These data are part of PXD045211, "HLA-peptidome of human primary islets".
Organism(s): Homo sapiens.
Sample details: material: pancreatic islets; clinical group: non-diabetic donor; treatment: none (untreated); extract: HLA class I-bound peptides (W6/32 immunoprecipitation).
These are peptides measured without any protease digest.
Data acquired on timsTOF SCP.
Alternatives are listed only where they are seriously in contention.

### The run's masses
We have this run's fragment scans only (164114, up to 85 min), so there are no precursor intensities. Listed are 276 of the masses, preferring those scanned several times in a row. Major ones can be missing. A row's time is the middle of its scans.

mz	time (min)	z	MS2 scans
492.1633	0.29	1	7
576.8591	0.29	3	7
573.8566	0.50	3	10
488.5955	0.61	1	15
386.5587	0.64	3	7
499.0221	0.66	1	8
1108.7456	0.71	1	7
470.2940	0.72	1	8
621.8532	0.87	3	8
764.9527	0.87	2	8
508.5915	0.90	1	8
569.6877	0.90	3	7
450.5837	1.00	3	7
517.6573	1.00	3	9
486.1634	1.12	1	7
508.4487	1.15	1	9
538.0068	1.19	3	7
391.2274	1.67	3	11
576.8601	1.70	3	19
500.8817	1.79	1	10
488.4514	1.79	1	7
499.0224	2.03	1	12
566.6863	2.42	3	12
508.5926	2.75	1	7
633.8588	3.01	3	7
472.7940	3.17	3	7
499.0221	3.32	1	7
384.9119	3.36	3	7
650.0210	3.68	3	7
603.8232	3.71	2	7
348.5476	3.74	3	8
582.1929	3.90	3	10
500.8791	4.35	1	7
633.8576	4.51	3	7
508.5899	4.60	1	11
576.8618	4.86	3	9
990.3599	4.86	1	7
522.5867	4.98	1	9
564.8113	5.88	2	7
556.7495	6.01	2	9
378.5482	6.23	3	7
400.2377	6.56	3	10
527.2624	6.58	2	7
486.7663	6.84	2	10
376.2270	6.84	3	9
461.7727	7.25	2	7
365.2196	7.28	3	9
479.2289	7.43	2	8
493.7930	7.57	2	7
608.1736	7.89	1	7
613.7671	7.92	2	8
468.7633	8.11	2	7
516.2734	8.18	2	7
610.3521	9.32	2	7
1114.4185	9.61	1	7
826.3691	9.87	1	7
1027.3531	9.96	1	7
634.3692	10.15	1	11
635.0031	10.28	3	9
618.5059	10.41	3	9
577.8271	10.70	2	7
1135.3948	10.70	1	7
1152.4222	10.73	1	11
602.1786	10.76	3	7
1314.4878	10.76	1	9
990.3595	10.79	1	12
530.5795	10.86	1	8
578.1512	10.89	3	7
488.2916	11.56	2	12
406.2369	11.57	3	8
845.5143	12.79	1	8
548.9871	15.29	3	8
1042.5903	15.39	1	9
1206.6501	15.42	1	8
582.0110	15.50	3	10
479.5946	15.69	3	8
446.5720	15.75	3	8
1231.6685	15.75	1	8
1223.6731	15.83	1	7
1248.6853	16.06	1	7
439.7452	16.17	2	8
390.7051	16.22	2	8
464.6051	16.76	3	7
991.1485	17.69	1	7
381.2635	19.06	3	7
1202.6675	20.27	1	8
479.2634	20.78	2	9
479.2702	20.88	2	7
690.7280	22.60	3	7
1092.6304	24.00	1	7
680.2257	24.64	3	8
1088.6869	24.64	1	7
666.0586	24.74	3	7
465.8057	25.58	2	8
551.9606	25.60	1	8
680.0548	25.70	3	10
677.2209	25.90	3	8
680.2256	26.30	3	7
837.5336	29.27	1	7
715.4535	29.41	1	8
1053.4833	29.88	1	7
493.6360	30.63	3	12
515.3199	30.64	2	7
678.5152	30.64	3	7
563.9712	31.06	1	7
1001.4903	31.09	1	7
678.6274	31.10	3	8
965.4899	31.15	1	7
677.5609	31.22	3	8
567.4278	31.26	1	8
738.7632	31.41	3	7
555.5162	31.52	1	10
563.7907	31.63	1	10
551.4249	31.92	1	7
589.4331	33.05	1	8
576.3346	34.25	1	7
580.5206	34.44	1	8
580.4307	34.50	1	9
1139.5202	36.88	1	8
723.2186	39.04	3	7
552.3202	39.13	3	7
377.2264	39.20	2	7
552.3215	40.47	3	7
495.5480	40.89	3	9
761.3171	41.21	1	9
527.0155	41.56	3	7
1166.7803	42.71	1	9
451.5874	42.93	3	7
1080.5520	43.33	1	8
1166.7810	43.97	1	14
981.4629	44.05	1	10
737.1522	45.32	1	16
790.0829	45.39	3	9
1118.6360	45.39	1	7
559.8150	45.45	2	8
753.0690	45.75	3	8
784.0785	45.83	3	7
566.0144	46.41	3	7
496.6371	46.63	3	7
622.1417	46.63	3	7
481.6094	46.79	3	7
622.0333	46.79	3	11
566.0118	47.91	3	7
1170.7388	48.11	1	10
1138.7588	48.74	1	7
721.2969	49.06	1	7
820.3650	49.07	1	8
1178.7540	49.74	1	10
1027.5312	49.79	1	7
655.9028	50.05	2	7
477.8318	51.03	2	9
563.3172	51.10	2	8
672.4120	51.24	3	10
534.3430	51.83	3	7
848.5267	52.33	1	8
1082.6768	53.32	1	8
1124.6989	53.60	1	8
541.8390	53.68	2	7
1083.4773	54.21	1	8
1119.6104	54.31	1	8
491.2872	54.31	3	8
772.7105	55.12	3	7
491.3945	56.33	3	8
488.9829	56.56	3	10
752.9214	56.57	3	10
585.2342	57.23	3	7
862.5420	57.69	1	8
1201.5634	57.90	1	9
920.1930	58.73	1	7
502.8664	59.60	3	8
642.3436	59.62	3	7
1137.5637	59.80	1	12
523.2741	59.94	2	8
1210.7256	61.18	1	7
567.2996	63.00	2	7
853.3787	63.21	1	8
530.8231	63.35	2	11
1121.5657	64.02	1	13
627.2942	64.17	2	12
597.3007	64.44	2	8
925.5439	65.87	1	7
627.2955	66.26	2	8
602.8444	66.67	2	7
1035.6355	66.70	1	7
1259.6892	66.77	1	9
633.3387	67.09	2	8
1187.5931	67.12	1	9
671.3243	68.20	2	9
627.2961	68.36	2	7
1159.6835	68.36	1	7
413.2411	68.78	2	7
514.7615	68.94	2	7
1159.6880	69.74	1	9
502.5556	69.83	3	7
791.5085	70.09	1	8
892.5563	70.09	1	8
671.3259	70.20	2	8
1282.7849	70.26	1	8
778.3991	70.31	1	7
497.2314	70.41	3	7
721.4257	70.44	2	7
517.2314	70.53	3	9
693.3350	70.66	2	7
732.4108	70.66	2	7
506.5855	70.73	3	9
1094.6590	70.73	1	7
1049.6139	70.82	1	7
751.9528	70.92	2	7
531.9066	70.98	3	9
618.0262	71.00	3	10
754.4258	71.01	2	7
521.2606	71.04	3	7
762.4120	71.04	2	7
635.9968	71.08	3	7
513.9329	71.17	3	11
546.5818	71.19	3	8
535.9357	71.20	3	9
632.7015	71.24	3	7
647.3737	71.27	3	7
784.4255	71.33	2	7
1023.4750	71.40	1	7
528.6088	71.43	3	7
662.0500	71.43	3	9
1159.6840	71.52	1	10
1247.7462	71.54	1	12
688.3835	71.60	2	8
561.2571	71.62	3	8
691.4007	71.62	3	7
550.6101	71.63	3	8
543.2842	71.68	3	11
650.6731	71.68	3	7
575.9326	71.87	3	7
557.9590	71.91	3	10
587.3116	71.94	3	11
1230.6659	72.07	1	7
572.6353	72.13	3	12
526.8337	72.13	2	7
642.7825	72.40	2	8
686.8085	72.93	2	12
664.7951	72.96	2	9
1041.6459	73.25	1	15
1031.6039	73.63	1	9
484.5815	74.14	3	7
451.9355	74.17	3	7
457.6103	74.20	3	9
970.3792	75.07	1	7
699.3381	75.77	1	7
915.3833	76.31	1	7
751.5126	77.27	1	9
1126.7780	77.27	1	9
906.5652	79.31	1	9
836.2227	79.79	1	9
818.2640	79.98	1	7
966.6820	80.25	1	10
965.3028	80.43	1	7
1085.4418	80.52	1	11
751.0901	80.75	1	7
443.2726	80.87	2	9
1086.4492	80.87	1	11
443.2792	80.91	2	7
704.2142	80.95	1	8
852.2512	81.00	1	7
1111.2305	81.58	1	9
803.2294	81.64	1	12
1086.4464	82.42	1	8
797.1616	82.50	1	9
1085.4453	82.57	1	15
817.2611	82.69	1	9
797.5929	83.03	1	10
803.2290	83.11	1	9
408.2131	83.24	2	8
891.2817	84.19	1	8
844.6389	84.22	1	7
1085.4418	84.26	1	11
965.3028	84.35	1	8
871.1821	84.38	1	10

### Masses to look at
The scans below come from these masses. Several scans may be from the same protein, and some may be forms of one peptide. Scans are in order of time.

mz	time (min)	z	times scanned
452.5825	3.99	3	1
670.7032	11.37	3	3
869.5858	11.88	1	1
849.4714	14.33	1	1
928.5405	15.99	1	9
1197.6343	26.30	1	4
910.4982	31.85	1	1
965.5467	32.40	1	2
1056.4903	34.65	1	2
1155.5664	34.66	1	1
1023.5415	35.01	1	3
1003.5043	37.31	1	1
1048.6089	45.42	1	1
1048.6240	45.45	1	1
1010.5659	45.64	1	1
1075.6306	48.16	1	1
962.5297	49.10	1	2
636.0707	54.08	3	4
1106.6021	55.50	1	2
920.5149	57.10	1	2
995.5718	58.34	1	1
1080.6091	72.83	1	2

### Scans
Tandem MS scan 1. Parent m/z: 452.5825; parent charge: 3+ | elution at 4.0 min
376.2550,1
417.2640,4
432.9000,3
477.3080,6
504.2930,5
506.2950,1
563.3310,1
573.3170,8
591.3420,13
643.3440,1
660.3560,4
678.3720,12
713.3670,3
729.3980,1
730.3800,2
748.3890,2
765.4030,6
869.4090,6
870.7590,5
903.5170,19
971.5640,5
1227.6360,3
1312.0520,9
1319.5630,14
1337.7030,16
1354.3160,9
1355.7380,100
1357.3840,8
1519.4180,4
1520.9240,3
Annotation:
- 1355.7380: precursor
- 591.3420: b5
- 678.3720: b6
- 573.3170: b5-18
- 477.3080: y4
- 765.4030: b7
- 504.2930: b4
- 660.3560: b6-18
- 417.2640: b3
- 748.3890: b7-17
- 563.3310: a5
- 376.2550: y3
Top candidate: RLFSSSSNTTKK (very strong)
Source protein: C-Jun-amino-terminal kinase-interacting protein 4 (SPAG9, O60271)

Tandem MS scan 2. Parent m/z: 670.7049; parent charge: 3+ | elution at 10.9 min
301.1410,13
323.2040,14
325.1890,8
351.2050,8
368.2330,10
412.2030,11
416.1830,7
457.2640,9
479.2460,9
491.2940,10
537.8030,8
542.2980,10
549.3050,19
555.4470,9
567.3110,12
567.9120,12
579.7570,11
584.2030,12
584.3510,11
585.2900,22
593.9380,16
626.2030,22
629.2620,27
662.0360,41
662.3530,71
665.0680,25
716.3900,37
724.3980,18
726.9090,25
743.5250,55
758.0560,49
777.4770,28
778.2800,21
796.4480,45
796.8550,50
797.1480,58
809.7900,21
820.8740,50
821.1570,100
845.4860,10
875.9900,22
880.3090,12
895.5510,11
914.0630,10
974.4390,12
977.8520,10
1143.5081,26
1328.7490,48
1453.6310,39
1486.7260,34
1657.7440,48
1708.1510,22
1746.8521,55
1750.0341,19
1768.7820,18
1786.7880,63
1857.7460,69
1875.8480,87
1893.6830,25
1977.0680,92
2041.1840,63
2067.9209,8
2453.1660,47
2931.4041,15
Annotation: none made
Top candidate: unassigned

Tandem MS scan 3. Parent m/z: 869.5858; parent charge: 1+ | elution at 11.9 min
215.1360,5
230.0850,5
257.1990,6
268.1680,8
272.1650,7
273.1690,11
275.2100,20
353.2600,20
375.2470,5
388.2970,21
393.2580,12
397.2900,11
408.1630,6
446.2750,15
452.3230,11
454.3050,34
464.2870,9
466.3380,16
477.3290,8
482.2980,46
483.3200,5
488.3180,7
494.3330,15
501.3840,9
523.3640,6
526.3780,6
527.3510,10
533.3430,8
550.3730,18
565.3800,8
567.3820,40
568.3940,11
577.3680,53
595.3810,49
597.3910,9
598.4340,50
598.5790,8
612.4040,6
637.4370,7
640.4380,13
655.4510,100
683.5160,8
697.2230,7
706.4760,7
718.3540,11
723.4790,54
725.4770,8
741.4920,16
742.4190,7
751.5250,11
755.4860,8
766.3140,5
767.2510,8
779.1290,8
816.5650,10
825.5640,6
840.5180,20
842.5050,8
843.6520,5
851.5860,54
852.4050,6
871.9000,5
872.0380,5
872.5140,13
Annotation:
- 655.4510: y6
- 851.5860: precursor-18
- 723.4790: b7
- 577.3680: b6-18
- 598.4340: y5
- 595.3810: b6
- 482.2980: b5
- 567.3820: a6
- 454.3050: a5
- 388.2970: y3
- 275.2100: y2
- 452.3230: internal PILK
- 568.3940: a6 13C
- 751.5250: y7-17
- 464.2870: b5-18
- 501.3840: y4
- 268.1680: internal LGP
- 272.1650: b3
- 706.4760: b7-17
- 257.1990: y2-18
- 215.1360: b2
Top candidate: TLGPILKK (very strong)
Source protein: Interferon-related developmental regulator 1 (IFRD1, O00458)

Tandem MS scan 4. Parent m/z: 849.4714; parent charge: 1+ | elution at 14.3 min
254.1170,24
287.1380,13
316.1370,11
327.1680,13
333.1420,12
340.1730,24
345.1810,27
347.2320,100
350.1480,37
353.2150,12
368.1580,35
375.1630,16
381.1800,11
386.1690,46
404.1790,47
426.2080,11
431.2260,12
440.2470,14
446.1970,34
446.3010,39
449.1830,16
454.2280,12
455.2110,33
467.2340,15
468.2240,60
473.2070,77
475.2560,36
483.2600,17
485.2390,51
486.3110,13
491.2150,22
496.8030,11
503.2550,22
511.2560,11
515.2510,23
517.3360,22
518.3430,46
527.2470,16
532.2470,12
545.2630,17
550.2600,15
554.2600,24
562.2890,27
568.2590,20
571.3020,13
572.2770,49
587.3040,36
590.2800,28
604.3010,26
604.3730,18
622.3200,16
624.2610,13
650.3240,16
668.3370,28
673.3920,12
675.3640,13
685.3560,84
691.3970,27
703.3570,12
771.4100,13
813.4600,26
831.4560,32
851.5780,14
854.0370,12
Annotation:
- 347.2320: y3
- 685.3560: b8-18
- 485.2390: b6-18
- 572.2770: b7-18
- 404.1790: b5
- 386.1690: b5-18
- 446.3010: y4
- 475.2560: a6
- 831.4560: precursor-18
- 590.2800: b7
- 562.2890: a7
- 345.1810: internal SSAV
- 691.3970: y7
- 503.2550: b6
- 517.3360: y5
- 604.3730: y6
- 675.3640: a8
- 333.1420: b4
- 673.3920: y7-18
- 703.3570: b8
Top candidate: GTSSAVSLK (very strong)
Source protein: SUN domain-containing protein 1 (SUN1, O94901)

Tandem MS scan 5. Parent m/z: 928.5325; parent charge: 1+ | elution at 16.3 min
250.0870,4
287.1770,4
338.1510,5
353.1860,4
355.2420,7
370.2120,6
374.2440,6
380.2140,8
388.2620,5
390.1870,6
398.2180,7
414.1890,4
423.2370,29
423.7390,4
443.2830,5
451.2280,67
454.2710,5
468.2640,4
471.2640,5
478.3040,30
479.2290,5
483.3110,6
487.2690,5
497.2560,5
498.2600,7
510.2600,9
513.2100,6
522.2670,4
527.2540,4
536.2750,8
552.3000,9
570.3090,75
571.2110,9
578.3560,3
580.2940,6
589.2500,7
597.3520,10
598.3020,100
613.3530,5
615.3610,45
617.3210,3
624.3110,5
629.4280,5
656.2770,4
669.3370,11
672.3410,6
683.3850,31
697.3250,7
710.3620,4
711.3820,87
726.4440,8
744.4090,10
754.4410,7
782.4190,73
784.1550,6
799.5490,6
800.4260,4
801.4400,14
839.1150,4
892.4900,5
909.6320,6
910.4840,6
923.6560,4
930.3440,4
Annotation:
- 598.3020: b5
- 711.3820: b6
- 570.3090: a5
- 782.4190: b7
- 451.2280: b4
- 615.3610: y5
- 683.3850: a6
- 478.3040: y4
- 423.2370: a4
- 744.4090: y6
- 398.2180: internal HFL
- 580.2940: b5-18
- 338.1510: internal AEH
- 527.2540: internal EHFL
Top candidate: LAEHFLAK (very strong)
Source protein: SLIT-ROBO Rho GTPase-activating protein 2C (SRGAP2C, P0DJJ0)

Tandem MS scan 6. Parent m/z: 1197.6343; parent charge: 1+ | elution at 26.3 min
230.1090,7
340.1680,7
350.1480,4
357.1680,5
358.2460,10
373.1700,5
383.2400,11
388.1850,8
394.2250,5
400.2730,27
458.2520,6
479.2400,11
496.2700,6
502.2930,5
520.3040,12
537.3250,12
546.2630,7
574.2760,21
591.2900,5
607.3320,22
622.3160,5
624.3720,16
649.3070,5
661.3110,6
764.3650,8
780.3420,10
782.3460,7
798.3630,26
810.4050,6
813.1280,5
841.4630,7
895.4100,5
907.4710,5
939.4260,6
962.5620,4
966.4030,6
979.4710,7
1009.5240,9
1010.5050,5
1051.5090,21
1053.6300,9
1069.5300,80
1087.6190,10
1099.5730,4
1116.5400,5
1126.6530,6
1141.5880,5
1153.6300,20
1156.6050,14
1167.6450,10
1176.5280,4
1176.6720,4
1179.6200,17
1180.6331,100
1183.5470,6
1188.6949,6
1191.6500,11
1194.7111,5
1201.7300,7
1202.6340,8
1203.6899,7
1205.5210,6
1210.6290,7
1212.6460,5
Annotation:
- 1180.6331: precursor-17
- 1069.5300: y8-17
- 400.2730: y3
- 798.3630: b6
- 607.3320: y5-17
- 574.2760: b4
- 1051.5090: b8
- 1179.6200: precursor-18
- 624.3720: y5
- 520.3040: y4-17
- 537.3250: y4
- 780.3420: b6-18
- 388.1850: b3
- 661.3110: b5
- 810.4050: y6
- 895.4100: b7
- 350.1480: internal YW
Top candidate: [Gln->pyro-Glu]-QLYWSHPRK (very strong)
Source protein: Small ribosomal subunit protein uS14 (RPS29, P62273)

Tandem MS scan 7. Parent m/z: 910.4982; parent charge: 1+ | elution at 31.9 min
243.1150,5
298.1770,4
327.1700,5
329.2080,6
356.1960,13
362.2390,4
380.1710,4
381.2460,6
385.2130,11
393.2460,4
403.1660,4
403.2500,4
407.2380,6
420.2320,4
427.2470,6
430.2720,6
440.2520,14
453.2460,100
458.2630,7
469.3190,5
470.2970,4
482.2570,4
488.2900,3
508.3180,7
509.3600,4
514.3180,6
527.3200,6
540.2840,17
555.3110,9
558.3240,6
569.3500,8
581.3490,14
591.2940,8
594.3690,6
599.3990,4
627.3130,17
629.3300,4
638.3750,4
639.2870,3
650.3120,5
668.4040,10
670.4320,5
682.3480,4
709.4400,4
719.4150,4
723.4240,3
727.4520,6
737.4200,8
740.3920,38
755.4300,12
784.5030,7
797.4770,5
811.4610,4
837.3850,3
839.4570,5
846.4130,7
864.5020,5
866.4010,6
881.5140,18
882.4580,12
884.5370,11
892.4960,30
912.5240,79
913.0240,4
Annotation:
- 453.2460: y4
- 740.3920: y7
- 892.4960: precursor-18
- 540.2840: y5
- 627.3130: y6
- 440.2520: b5-18
- 356.1960: y3
- 755.4300: b8
- 385.2130: internal LSSP
- 668.4040: b7
- 555.3110: b6
- 737.4200: b8-18
- 458.2630: b5
- 527.3200: a6
- 430.2720: a5
- 243.1150: y2
- 839.4570: y8
- 298.1770: internal SPL
Top candidate: AVLSSPLSH (very strong)
Source protein: von Willebrand factor (VWF, P04275)

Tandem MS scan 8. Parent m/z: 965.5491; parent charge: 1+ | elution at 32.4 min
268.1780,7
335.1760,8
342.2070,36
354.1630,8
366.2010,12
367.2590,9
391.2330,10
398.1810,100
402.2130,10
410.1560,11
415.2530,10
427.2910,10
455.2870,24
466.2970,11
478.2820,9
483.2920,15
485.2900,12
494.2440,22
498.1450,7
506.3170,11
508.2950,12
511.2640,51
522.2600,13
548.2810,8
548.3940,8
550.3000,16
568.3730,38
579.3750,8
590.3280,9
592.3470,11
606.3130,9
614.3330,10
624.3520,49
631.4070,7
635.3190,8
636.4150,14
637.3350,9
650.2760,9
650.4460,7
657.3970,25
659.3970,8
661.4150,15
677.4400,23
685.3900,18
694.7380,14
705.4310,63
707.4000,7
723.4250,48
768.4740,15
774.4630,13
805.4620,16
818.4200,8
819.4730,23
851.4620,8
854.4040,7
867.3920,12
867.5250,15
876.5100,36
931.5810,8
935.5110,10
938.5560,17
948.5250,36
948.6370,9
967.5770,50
Annotation:
- 398.1810: y4
- 705.4310: b6
- 511.2640: y5
- 624.3520: y6
- 723.4250: y7
- 568.3730: b5
- 948.5250: precursor-17
- 876.5100: b8
- 342.2070: b3
- 455.2870: b4
- 819.4730: b7
- 677.4400: a6
- 494.2440: y5-17
- 427.2910: a4
- 478.2820: internal ILHN
Top candidate: LEVILHNGA (very strong)
Source protein: von Willebrand factor (VWF, P04275)

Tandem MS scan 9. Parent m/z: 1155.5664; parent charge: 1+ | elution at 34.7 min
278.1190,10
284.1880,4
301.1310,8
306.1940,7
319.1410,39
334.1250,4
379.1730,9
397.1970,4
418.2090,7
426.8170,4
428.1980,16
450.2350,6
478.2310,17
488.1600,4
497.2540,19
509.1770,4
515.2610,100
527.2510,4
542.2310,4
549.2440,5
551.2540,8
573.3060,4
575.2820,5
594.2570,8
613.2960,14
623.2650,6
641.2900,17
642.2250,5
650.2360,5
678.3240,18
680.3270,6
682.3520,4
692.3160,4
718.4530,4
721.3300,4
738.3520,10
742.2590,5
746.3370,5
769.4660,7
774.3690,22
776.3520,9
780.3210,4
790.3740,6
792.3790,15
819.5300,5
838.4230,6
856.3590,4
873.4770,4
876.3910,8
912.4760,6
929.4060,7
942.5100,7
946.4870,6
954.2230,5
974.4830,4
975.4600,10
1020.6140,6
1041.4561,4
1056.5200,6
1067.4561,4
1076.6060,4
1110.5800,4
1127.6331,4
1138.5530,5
Annotation:
- 515.2610: y4
- 319.1410: y2
- 497.2540: y4-18
- 678.3240: y5
- 641.2900: b5
- 478.2310: b4
- 792.3790: y6
- 613.2960: a5
- 278.1190: internal YN
- 738.3520: b6
- 301.1310: y2-18
- 418.2090: y3
- 450.2350: a4
- 946.4870: a8
- 1138.5530: precursor-17
- 974.4830: b8
- 542.2310: internal TYNY
- 721.3300: b6-17
Top candidate: VTYNYPVHY (very strong)
Source protein: Cell cycle control protein 50A (TMEM30A, Q9NV96)

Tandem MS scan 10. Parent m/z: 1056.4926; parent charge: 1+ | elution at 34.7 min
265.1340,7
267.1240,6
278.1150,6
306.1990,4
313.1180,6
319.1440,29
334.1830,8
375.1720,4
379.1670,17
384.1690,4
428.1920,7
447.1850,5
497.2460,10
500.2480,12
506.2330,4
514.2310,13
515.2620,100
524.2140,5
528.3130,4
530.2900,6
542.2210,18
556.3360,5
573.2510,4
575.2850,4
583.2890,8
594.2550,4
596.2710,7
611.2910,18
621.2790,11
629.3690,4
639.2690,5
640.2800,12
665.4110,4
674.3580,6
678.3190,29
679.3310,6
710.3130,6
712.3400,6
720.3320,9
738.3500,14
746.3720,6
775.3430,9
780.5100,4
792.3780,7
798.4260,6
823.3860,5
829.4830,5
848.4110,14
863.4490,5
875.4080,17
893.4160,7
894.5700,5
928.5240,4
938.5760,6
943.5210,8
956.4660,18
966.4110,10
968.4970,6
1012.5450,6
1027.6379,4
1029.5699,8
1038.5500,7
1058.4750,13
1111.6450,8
Compared with scan 9, this peptide measures about 99.07 Da lighter. The peaks in common include that scan's y2, y4, y5 and y6. Shifted by that mass: scan 9's b4 to 379.1670 (b3 here), b5 to 542.2210 (b4 here), b6 to 639.2690 (b5 here), b8 to 875.4080 (b7 here).
Annotation:
- 515.2620: y4
- 678.3190: y5
- 319.1440: y2
- 542.2210: b4
- 611.2910: a5
- 875.4080: b7
- 379.1670: b3
- 738.3500: b6
- 514.2310: a4
- 621.2790: b5-18
- 497.2460: y4-18
- 720.3320: b6-18
- 775.3430: y6-17
- 334.1830: internal PVH
- 792.3780: y6
- 278.1150: internal YN
- 679.3310: y5 13C
- 524.2140: b4-18
- 639.2690: b5
- 375.1720: internal NYP
Top candidate: TYNYPVHY (very strong)
Source protein: Cell cycle control protein 50A (TMEM30A, Q9NV96)

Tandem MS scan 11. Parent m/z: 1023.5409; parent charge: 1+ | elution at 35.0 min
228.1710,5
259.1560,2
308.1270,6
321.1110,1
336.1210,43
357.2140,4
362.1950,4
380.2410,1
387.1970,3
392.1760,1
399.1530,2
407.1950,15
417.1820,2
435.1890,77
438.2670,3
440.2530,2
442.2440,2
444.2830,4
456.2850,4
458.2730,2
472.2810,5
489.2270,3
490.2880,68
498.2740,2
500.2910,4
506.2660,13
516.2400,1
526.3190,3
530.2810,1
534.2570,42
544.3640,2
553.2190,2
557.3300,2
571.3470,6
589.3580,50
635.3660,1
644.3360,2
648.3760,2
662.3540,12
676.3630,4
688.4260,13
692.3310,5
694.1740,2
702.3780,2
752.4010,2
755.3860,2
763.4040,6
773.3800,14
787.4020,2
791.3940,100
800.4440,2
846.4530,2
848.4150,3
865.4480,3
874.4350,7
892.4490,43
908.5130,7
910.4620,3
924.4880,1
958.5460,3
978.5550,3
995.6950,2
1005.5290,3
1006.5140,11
Annotation:
- 791.3940: b7
- 435.1890: b4
- 490.2880: y4
- 589.3580: y5
- 336.1210: b3
- 892.4490: b8
- 534.2570: b5
- 407.1950: a4
- 773.3800: b7-18
- 506.2660: a5
- 688.4260: y6
- 662.3540: b6
- 1006.5140: precursor-17
- 908.5130: y8
- 874.4350: b8-18
- 308.1270: a3
- 571.3470: y5-18
- 763.4040: a7
- 228.1710: internal VK
- 472.2810: y4-18
- 456.2850: internal VVKE
- 357.2140: internal VKE
- 362.1950: y3
- 1005.5290: precursor-18
- 417.1820: b4-18
- 644.3360: b6-18
Top candidate: DGYVVKETI (very strong)
Source protein: Ribosomal protein S6 kinase alpha-1 (RPS6KA1, Q15418)

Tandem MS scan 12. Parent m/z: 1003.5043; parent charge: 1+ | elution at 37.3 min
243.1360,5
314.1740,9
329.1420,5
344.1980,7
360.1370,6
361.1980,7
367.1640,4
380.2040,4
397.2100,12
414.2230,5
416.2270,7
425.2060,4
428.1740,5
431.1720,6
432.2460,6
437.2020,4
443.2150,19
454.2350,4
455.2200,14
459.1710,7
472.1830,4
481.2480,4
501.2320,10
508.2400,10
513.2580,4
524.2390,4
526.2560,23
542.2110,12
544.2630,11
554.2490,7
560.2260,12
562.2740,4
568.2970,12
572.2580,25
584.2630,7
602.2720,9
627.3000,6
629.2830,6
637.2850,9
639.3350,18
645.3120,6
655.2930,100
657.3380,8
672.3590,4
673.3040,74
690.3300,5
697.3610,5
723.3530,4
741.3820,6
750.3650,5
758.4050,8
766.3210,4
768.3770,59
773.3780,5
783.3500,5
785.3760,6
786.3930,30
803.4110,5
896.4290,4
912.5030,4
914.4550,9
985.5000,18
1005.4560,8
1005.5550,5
Annotation:
- 655.2930: b6-18
- 673.3040: b6
- 768.3770: b7-18
- 786.3930: b7
- 572.2580: b5
- 443.2150: b4
- 985.5000: precursor-18
- 544.2630: y5-17
- 914.4550: b8
- 314.1740: b3
- 758.4050: a7
- 554.2490: b5-18
- 432.2460: y4
- 645.3120: a6
- 360.1370: internal EET
- 803.4110: y7
- 243.1360: internal EI
- 690.3300: y6
- 425.2060: b4-18
- 896.4290: b8-18
Top candidate: AEIEETLQA (strong); AEIETELQA (very weak)
Source protein: Paraneoplastic antigen Ma1 (PNMA1, Q8ND90)

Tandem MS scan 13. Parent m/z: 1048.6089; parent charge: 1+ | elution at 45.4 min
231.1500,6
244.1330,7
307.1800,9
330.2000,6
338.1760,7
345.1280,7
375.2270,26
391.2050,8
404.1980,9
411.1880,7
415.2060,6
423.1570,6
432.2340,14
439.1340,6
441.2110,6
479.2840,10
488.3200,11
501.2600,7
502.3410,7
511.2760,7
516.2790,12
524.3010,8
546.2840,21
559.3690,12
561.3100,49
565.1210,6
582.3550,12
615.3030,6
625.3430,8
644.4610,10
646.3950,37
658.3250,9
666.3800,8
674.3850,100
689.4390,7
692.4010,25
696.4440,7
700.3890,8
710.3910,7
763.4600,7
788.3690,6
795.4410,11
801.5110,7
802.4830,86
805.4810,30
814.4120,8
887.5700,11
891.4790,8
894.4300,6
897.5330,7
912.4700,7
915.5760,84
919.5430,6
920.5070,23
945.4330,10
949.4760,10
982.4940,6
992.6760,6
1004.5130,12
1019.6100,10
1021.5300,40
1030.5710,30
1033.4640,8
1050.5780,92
Annotation:
- 674.3850: b6
- 802.4830: b7
- 915.5760: b8
- 561.3100: b5
- 646.3950: a6
- 1030.5710: precursor-18
- 805.4810: y7
- 375.2270: y3
- 692.4010: y6
- 920.5070: y8
- 887.5700: a8
- 488.3200: y4
- 502.3410: internal FIKL
- 897.5330: b8-18
- 244.1330: b2
Top candidate: KDIGFIKLD (very strong)
Source protein: Small ribosomal subunit protein uS14 (RPS29, P62273)

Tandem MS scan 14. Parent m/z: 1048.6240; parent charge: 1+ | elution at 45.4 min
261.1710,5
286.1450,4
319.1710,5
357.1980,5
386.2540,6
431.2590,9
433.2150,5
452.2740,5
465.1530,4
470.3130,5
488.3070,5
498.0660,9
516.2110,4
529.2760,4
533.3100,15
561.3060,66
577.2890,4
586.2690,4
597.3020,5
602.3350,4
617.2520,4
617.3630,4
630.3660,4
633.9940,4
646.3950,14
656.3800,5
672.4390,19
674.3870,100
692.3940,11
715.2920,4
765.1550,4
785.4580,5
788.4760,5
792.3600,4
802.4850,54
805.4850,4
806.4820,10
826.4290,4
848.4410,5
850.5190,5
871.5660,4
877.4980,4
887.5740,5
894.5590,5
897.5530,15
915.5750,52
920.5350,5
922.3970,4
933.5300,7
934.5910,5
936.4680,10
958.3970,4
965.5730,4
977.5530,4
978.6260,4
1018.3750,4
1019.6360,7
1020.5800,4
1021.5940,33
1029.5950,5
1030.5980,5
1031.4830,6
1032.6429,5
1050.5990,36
Same precursor as scan 13 and at about the same time. The peaks in common include that scan's b5, b6, b7, b8, y6 and y7.
Annotation:
- 674.3870: b6
- 561.3060: b5
- 802.4850: b7
- 915.5750: b8
- 897.5530: b8-18
- 533.3100: a5
- 646.3950: a6
- 692.3940: y6
- 433.2150: internal DIGF
- 788.4760: y7-17
- 887.5740: a8
- 920.5350: y8
- 470.3130: y4-18
- 1030.5980: precursor-18
- 656.3800: b6-18
- 488.3070: y4
- 785.4580: b7-17
- 286.1450: internal DIG
- 805.4850: y7
- 617.3630: y5-18
Top candidate: KDIGFIKLD (very strong)
Source protein: Small ribosomal subunit protein uS14 (RPS29, P62273)

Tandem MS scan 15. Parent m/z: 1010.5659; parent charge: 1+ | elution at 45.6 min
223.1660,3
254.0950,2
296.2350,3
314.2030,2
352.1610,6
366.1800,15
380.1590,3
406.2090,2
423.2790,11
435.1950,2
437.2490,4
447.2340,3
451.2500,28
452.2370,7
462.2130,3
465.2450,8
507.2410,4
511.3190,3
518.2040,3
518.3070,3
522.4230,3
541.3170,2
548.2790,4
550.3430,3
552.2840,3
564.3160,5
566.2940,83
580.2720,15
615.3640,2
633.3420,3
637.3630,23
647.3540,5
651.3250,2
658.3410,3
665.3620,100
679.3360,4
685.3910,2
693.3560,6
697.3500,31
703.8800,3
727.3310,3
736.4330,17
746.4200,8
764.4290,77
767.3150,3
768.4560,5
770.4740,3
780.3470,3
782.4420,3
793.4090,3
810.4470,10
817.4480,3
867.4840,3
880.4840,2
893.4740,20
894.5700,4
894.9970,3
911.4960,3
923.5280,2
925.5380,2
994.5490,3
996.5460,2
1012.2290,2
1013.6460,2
Annotation:
- 665.3620: b6
- 566.2940: b5
- 764.4290: b7
- 697.3500: y6
- 637.3630: a6
- 893.4740: b8
- 736.4330: a7
- 366.1800: internal LHD
- 810.4470: y7
- 465.2450: internal LHDV
- 746.4200: b7-18
- 352.1610: internal HDV
- 647.3540: b6-18
- 679.3360: y6-18
- 548.2790: b5-18
- 923.5280: y8
- 314.2030: b3
Top candidate: SILHDVVEV (very strong)
Source protein: Sperm-associated antigen 7 (SPAG7, O75391)

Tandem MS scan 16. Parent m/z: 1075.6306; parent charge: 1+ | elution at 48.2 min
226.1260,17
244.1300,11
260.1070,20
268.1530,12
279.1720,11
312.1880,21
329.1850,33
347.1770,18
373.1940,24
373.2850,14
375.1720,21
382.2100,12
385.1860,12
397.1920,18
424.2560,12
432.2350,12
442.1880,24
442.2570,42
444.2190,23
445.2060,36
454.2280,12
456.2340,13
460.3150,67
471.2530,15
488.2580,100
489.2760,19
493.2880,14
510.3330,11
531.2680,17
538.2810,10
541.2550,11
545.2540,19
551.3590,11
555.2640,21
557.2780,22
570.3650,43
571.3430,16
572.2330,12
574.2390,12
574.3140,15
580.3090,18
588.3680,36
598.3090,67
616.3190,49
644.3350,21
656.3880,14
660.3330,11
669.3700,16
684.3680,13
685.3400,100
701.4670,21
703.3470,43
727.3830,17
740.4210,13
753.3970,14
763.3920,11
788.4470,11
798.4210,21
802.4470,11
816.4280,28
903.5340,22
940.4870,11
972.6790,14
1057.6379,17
Annotation:
- 488.2580: b5
- 685.3400: b7-18
- 598.3090: b6-18
- 460.3150: y4
- 616.3190: b6
- 570.3650: y5-18
- 703.3470: b7
- 588.3680: y5
- 329.1850: internal LQS
- 816.4280: b8
- 373.1940: internal MLQ
- 903.5340: y8
- 798.4210: b8-18
- 375.1720: b4
- 701.4670: y6
- 347.1770: a4
- 1057.6379: precursor-18
- 571.3430: y5-17
- 373.2850: y3
- 244.1300: b3
- 788.4470: a8
Top candidate: ATAMLQSLLK (very strong)
Source protein: Unconventional myosin-VI (MYO6, Q9UM54)

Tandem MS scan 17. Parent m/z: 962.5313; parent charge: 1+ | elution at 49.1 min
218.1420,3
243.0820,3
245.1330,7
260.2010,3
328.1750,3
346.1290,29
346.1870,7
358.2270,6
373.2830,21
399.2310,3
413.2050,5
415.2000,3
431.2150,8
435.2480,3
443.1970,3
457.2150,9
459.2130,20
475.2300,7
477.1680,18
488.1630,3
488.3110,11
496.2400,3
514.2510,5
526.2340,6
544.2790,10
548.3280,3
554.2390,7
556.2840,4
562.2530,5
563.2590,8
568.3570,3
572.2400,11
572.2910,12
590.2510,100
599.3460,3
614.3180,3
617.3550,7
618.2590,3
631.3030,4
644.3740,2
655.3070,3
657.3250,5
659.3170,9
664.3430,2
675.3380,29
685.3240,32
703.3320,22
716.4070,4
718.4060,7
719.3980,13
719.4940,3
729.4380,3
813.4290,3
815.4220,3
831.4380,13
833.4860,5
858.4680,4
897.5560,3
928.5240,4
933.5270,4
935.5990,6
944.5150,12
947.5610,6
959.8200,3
Annotation:
- 590.2510: b5
- 685.3240: b6-18
- 675.3380: a6
- 346.1290: internal TED
- 703.3320: b6
- 373.2830: y3
- 459.2130: internal TEDI
- 477.1680: internal MTED
- 831.4380: b7
- 944.5150: precursor-18
- 488.3110: y4
- 572.2400: b5-18
- 457.2150: b4-18
- 346.1870: b3
- 245.1330: b2
- 475.2300: b4
- 617.3550: y5
- 718.4060: y6
- 562.2530: a5
- 599.3460: y5-18
- 813.4290: b7-18
- 260.2010: y2
Top candidate: LMTEDIKL (very strong)
Source protein: Eukaryotic translation initiation factor 4 gamma 1 (EIF4G1, Q04637)

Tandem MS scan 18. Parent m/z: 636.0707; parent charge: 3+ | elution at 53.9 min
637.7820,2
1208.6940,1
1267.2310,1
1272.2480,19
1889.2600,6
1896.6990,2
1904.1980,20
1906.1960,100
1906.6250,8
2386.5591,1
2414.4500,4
Annotation: none made
Top candidate: no confident match

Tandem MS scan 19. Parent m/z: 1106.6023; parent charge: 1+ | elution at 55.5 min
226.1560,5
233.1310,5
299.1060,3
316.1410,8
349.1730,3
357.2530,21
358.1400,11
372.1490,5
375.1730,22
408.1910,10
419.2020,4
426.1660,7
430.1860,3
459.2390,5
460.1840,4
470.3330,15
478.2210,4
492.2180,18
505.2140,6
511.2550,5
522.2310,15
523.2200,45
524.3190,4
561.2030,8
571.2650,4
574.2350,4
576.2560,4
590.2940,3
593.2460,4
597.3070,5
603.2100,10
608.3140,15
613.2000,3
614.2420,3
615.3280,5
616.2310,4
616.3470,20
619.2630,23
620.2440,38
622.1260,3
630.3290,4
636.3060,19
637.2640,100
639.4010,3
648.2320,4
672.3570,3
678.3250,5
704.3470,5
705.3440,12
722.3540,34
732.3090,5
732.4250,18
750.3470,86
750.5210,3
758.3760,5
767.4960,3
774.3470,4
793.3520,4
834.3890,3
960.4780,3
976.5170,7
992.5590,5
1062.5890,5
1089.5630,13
Annotation:
- 637.2640: b5
- 750.3470: b6
- 523.2200: internal PYFD
- 620.2440: b5-17
- 722.3540: a6
- 619.2630: b5-18
- 375.1730: b3
- 357.2530: y3
- 636.3060: internal PYFDI
- 732.4250: y6
- 470.3330: y4
- 522.2310: b4
- 1089.5630: precursor-17
- 408.1910: internal PYF
- 426.1660: internal YFD
- 505.2140: b4-17
- 226.1560: internal PK
- 732.3090: b6-18
- 992.5590: y8
Top candidate: NPYFDIPKI (very strong)
Source protein: Unconventional myosin-VI (MYO6, Q9UM54)

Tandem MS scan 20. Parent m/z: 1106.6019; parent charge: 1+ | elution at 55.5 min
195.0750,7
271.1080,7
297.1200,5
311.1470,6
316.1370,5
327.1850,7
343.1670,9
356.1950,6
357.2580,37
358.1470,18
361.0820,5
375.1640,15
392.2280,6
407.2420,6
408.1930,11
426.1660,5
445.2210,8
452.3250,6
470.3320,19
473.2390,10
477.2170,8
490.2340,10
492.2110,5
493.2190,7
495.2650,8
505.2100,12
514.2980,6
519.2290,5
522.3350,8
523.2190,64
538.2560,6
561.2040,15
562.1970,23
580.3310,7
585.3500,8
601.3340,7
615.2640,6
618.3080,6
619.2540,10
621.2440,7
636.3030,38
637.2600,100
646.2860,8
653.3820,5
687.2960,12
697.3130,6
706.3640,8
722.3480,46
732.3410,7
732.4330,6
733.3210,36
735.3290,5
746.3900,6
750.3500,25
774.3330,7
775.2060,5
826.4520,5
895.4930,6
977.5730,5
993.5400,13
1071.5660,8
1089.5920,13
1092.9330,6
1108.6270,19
Same precursor as scan 19 and at about the same time. Recurring here: scan 19's b3, b5, b6, y3, y4 and y6.
Annotation:
- 637.2600: b5
- 523.2190: internal PYFD
- 722.3480: a6
- 636.3030: internal PYFDI
- 357.2580: y3
- 733.3210: b6-17
- 750.3500: b6
- 470.3320: y4
- 375.1640: b3
- 1089.5920: precursor-17
- 505.2100: b4-17
- 408.1930: internal PYF
- 473.2390: internal FDIP
- 619.2540: b5-18
- 585.3500: y5
- 732.3410: b6-18
- 732.4330: y6
- 452.3250: y4-18
- 895.4930: y7
- 426.1660: internal YFD
Top candidate: NPYFDIPKI (very strong)
Source protein: Unconventional myosin-VI (MYO6, Q9UM54)

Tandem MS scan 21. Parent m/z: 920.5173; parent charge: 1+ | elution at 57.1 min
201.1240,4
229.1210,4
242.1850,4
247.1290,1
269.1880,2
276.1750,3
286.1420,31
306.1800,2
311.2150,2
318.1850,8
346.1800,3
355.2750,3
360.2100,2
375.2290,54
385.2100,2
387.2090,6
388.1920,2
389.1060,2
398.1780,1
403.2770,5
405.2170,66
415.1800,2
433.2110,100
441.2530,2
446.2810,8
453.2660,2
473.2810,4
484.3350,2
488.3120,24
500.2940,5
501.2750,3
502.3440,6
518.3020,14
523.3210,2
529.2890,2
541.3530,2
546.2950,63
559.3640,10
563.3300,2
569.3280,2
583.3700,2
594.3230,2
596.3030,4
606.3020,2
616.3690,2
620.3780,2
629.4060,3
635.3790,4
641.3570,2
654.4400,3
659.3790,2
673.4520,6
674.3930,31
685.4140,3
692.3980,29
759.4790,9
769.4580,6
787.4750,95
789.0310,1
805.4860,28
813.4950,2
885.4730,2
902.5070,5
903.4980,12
Compared with scan 13, the neutral mass is about 128.09 Da lighter. The peaks in common include that scan's y3, y4, y6 and y7. Shifted by that mass: scan 13's b5 to 433.2110 (b4 here), b6 to 546.2950 (b5 here), b7 to 674.3930 (b6 here), b8 to 787.4750 (b7 here).
Annotation:
- 433.2110: b4
- 787.4750: b7
- 405.2170: a4
- 546.2950: b5
- 375.2290: y3
- 674.3930: b6
- 286.1420: b3
- 692.3980: y6
- 805.4860: y7
- 488.3120: y4
- 518.3020: a5
- 903.4980: precursor-17
- 759.4790: a7
- 318.1850: internal IGF
- 446.2810: internal GFIK
- 769.4580: b7-18
- 502.3440: internal FIKL
- 902.5070: precursor-18
- 201.1240: a2
- 242.1850: internal IK
- 635.3790: y5
- 229.1210: b2
- 355.2750: internal IKL
- 247.1290: y2
Top candidate: DIGFIKLD (very strong)
Source protein: Small ribosomal subunit protein uS14 (RPS29, P62273)

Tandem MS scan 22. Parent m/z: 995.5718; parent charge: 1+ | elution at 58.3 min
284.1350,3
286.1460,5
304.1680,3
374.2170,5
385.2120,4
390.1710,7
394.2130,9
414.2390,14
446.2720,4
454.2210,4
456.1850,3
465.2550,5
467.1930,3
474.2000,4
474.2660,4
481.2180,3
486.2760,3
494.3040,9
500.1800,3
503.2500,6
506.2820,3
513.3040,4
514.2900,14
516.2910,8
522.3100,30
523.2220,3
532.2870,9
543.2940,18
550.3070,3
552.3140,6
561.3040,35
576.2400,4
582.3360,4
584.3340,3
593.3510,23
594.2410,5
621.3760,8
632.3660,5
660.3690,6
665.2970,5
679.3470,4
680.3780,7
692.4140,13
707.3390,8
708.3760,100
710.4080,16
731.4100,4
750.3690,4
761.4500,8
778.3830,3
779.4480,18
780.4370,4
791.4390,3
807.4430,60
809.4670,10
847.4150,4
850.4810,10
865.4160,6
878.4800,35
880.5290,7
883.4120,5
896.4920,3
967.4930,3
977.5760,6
Annotation:
- 708.3760: b6
- 807.4430: b7
- 561.3040: b5
- 878.4800: b8
- 522.3100: internal VKFF
- 543.2940: b5-18
- 779.4480: a7
- 710.4080: y6
- 414.2390: b4
- 850.4810: a8
- 394.2130: internal FFV
- 680.3780: a6
- 880.5290: y8
- 977.5760: precursor-18
- 465.2550: internal FFVA
- 286.1460: b3
- 446.2720: internal AVKF
- 582.3360: y5
Top candidate: DAVKFFVAV (very strong)
Source protein: C-Jun-amino-terminal kinase-interacting protein 4 (SPAG9, O60271)
Further peaks fit a co-eluting peptide: IPYEGFASL (1+, m/z 996.51): b4 503.2500, b6 707.3390, b7 778.3830, b8 865.4160, y8 883.4120

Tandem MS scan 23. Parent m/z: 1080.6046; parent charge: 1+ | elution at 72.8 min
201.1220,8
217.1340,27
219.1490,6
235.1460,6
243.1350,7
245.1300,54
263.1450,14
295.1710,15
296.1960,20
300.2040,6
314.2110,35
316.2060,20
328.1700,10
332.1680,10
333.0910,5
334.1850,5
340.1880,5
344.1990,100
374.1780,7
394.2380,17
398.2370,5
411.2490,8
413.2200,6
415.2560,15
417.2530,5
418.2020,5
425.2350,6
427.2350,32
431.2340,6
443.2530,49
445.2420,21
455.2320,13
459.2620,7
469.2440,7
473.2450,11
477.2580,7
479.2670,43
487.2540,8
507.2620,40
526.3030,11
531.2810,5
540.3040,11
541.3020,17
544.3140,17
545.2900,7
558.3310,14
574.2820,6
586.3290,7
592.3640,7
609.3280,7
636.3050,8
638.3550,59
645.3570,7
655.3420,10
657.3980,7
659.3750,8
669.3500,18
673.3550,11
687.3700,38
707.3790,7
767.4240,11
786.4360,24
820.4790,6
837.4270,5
Annotation:
- 344.1990: internal PFV
- 638.3550: y5
- 443.2530: b4
- 507.2620: internal PFVY
- 687.3700: b6
- 314.2110: b3
- 786.4360: b7
- 669.3500: b6-18
- 541.3020: y4
- 394.2380: y3
- 415.2560: a4
- 295.1710: y2
- 767.4240: y6
- 473.2450: internal EPFV
- 540.3040: b5
- 659.3750: a6
- 201.1220: b2
- 487.2540: internal LEPF
- 374.1780: internal EPF
- 425.2350: b4-18
- 340.1880: internal LEP
Top candidate: SLLEPFVYL (very strong)
Source protein: NF-kappa-B inhibitor-interacting Ras-like protein 2 (NKIRAS2, Q9NYR9)

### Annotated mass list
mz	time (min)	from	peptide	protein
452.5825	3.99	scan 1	RLFSSSSNTTKK	SPAG9
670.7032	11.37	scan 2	unassigned	-
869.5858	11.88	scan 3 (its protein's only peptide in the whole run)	TLGPILKK	IFRD1 (rests on one peptide)
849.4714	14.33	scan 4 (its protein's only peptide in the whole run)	GTSSAVSLK	SUN1 (rests on one peptide)
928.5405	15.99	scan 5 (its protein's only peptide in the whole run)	LAEHFLAK	SRGAP2C (rests on one peptide)
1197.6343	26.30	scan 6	[Gln->pyro-Glu]-QLYWSHPRK	RPS29
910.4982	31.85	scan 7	AVLSSPLSH	VWF
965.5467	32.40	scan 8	LEVILHNGA	VWF
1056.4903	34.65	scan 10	TYNYPVHY	TMEM30A
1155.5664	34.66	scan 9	VTYNYPVHY	TMEM30A
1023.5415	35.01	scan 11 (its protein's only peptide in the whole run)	DGYVVKETI	RPS6KA1 (rests on one peptide)
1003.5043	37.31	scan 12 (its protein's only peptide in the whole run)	AEIEETLQA	PNMA1 (rests on one peptide)
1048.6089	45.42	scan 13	KDIGFIKLD	RPS29
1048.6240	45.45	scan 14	KDIGFIKLD	RPS29
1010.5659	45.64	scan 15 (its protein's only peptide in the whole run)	SILHDVVEV	SPAG7 (rests on one peptide)
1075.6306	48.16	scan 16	ATAMLQSLLK	MYO6
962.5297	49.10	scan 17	LMTEDIKL	EIF4G1
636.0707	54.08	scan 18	unassigned	-
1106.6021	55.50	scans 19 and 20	NPYFDIPKI	MYO6
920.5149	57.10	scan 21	DIGFIKLD	RPS29
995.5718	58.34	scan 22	DAVKFFVAV	SPAG9
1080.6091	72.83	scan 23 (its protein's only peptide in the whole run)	SLLEPFVYL	NKIRAS2 (rests on one peptide)

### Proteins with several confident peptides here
- Scans 1 and 22: 2 peptides of C-Jun-amino-terminal kinase-interacting protein 4 (SPAG9, O60271). These scans cover residues 558-569 and 1224-1232 of its 1321 residues.
- Scans 6, 13, 14 and 21: 3 peptides of Small ribosomal subunit protein uS14 (RPS29, P62273). These scans cover residues 5-13 and 48-56 of its 56 residues.
- Scans 7 and 8: 2 peptides of von Willebrand factor (VWF, P04275). These scans cover residues 751-759 and 1984-1992 of its 2813 residues.
- Scans 9 and 10: 2 peptides of Cell cycle control protein 50A (TMEM30A, Q9NV96). These scans cover residues 295-303 of its 361 residues.
- Scans 16, 19 and 20: 2 peptides of Unconventional myosin-VI (MYO6, Q9UM54). These scans cover residues 98-106 and 1285-1294 of its 1294 residues.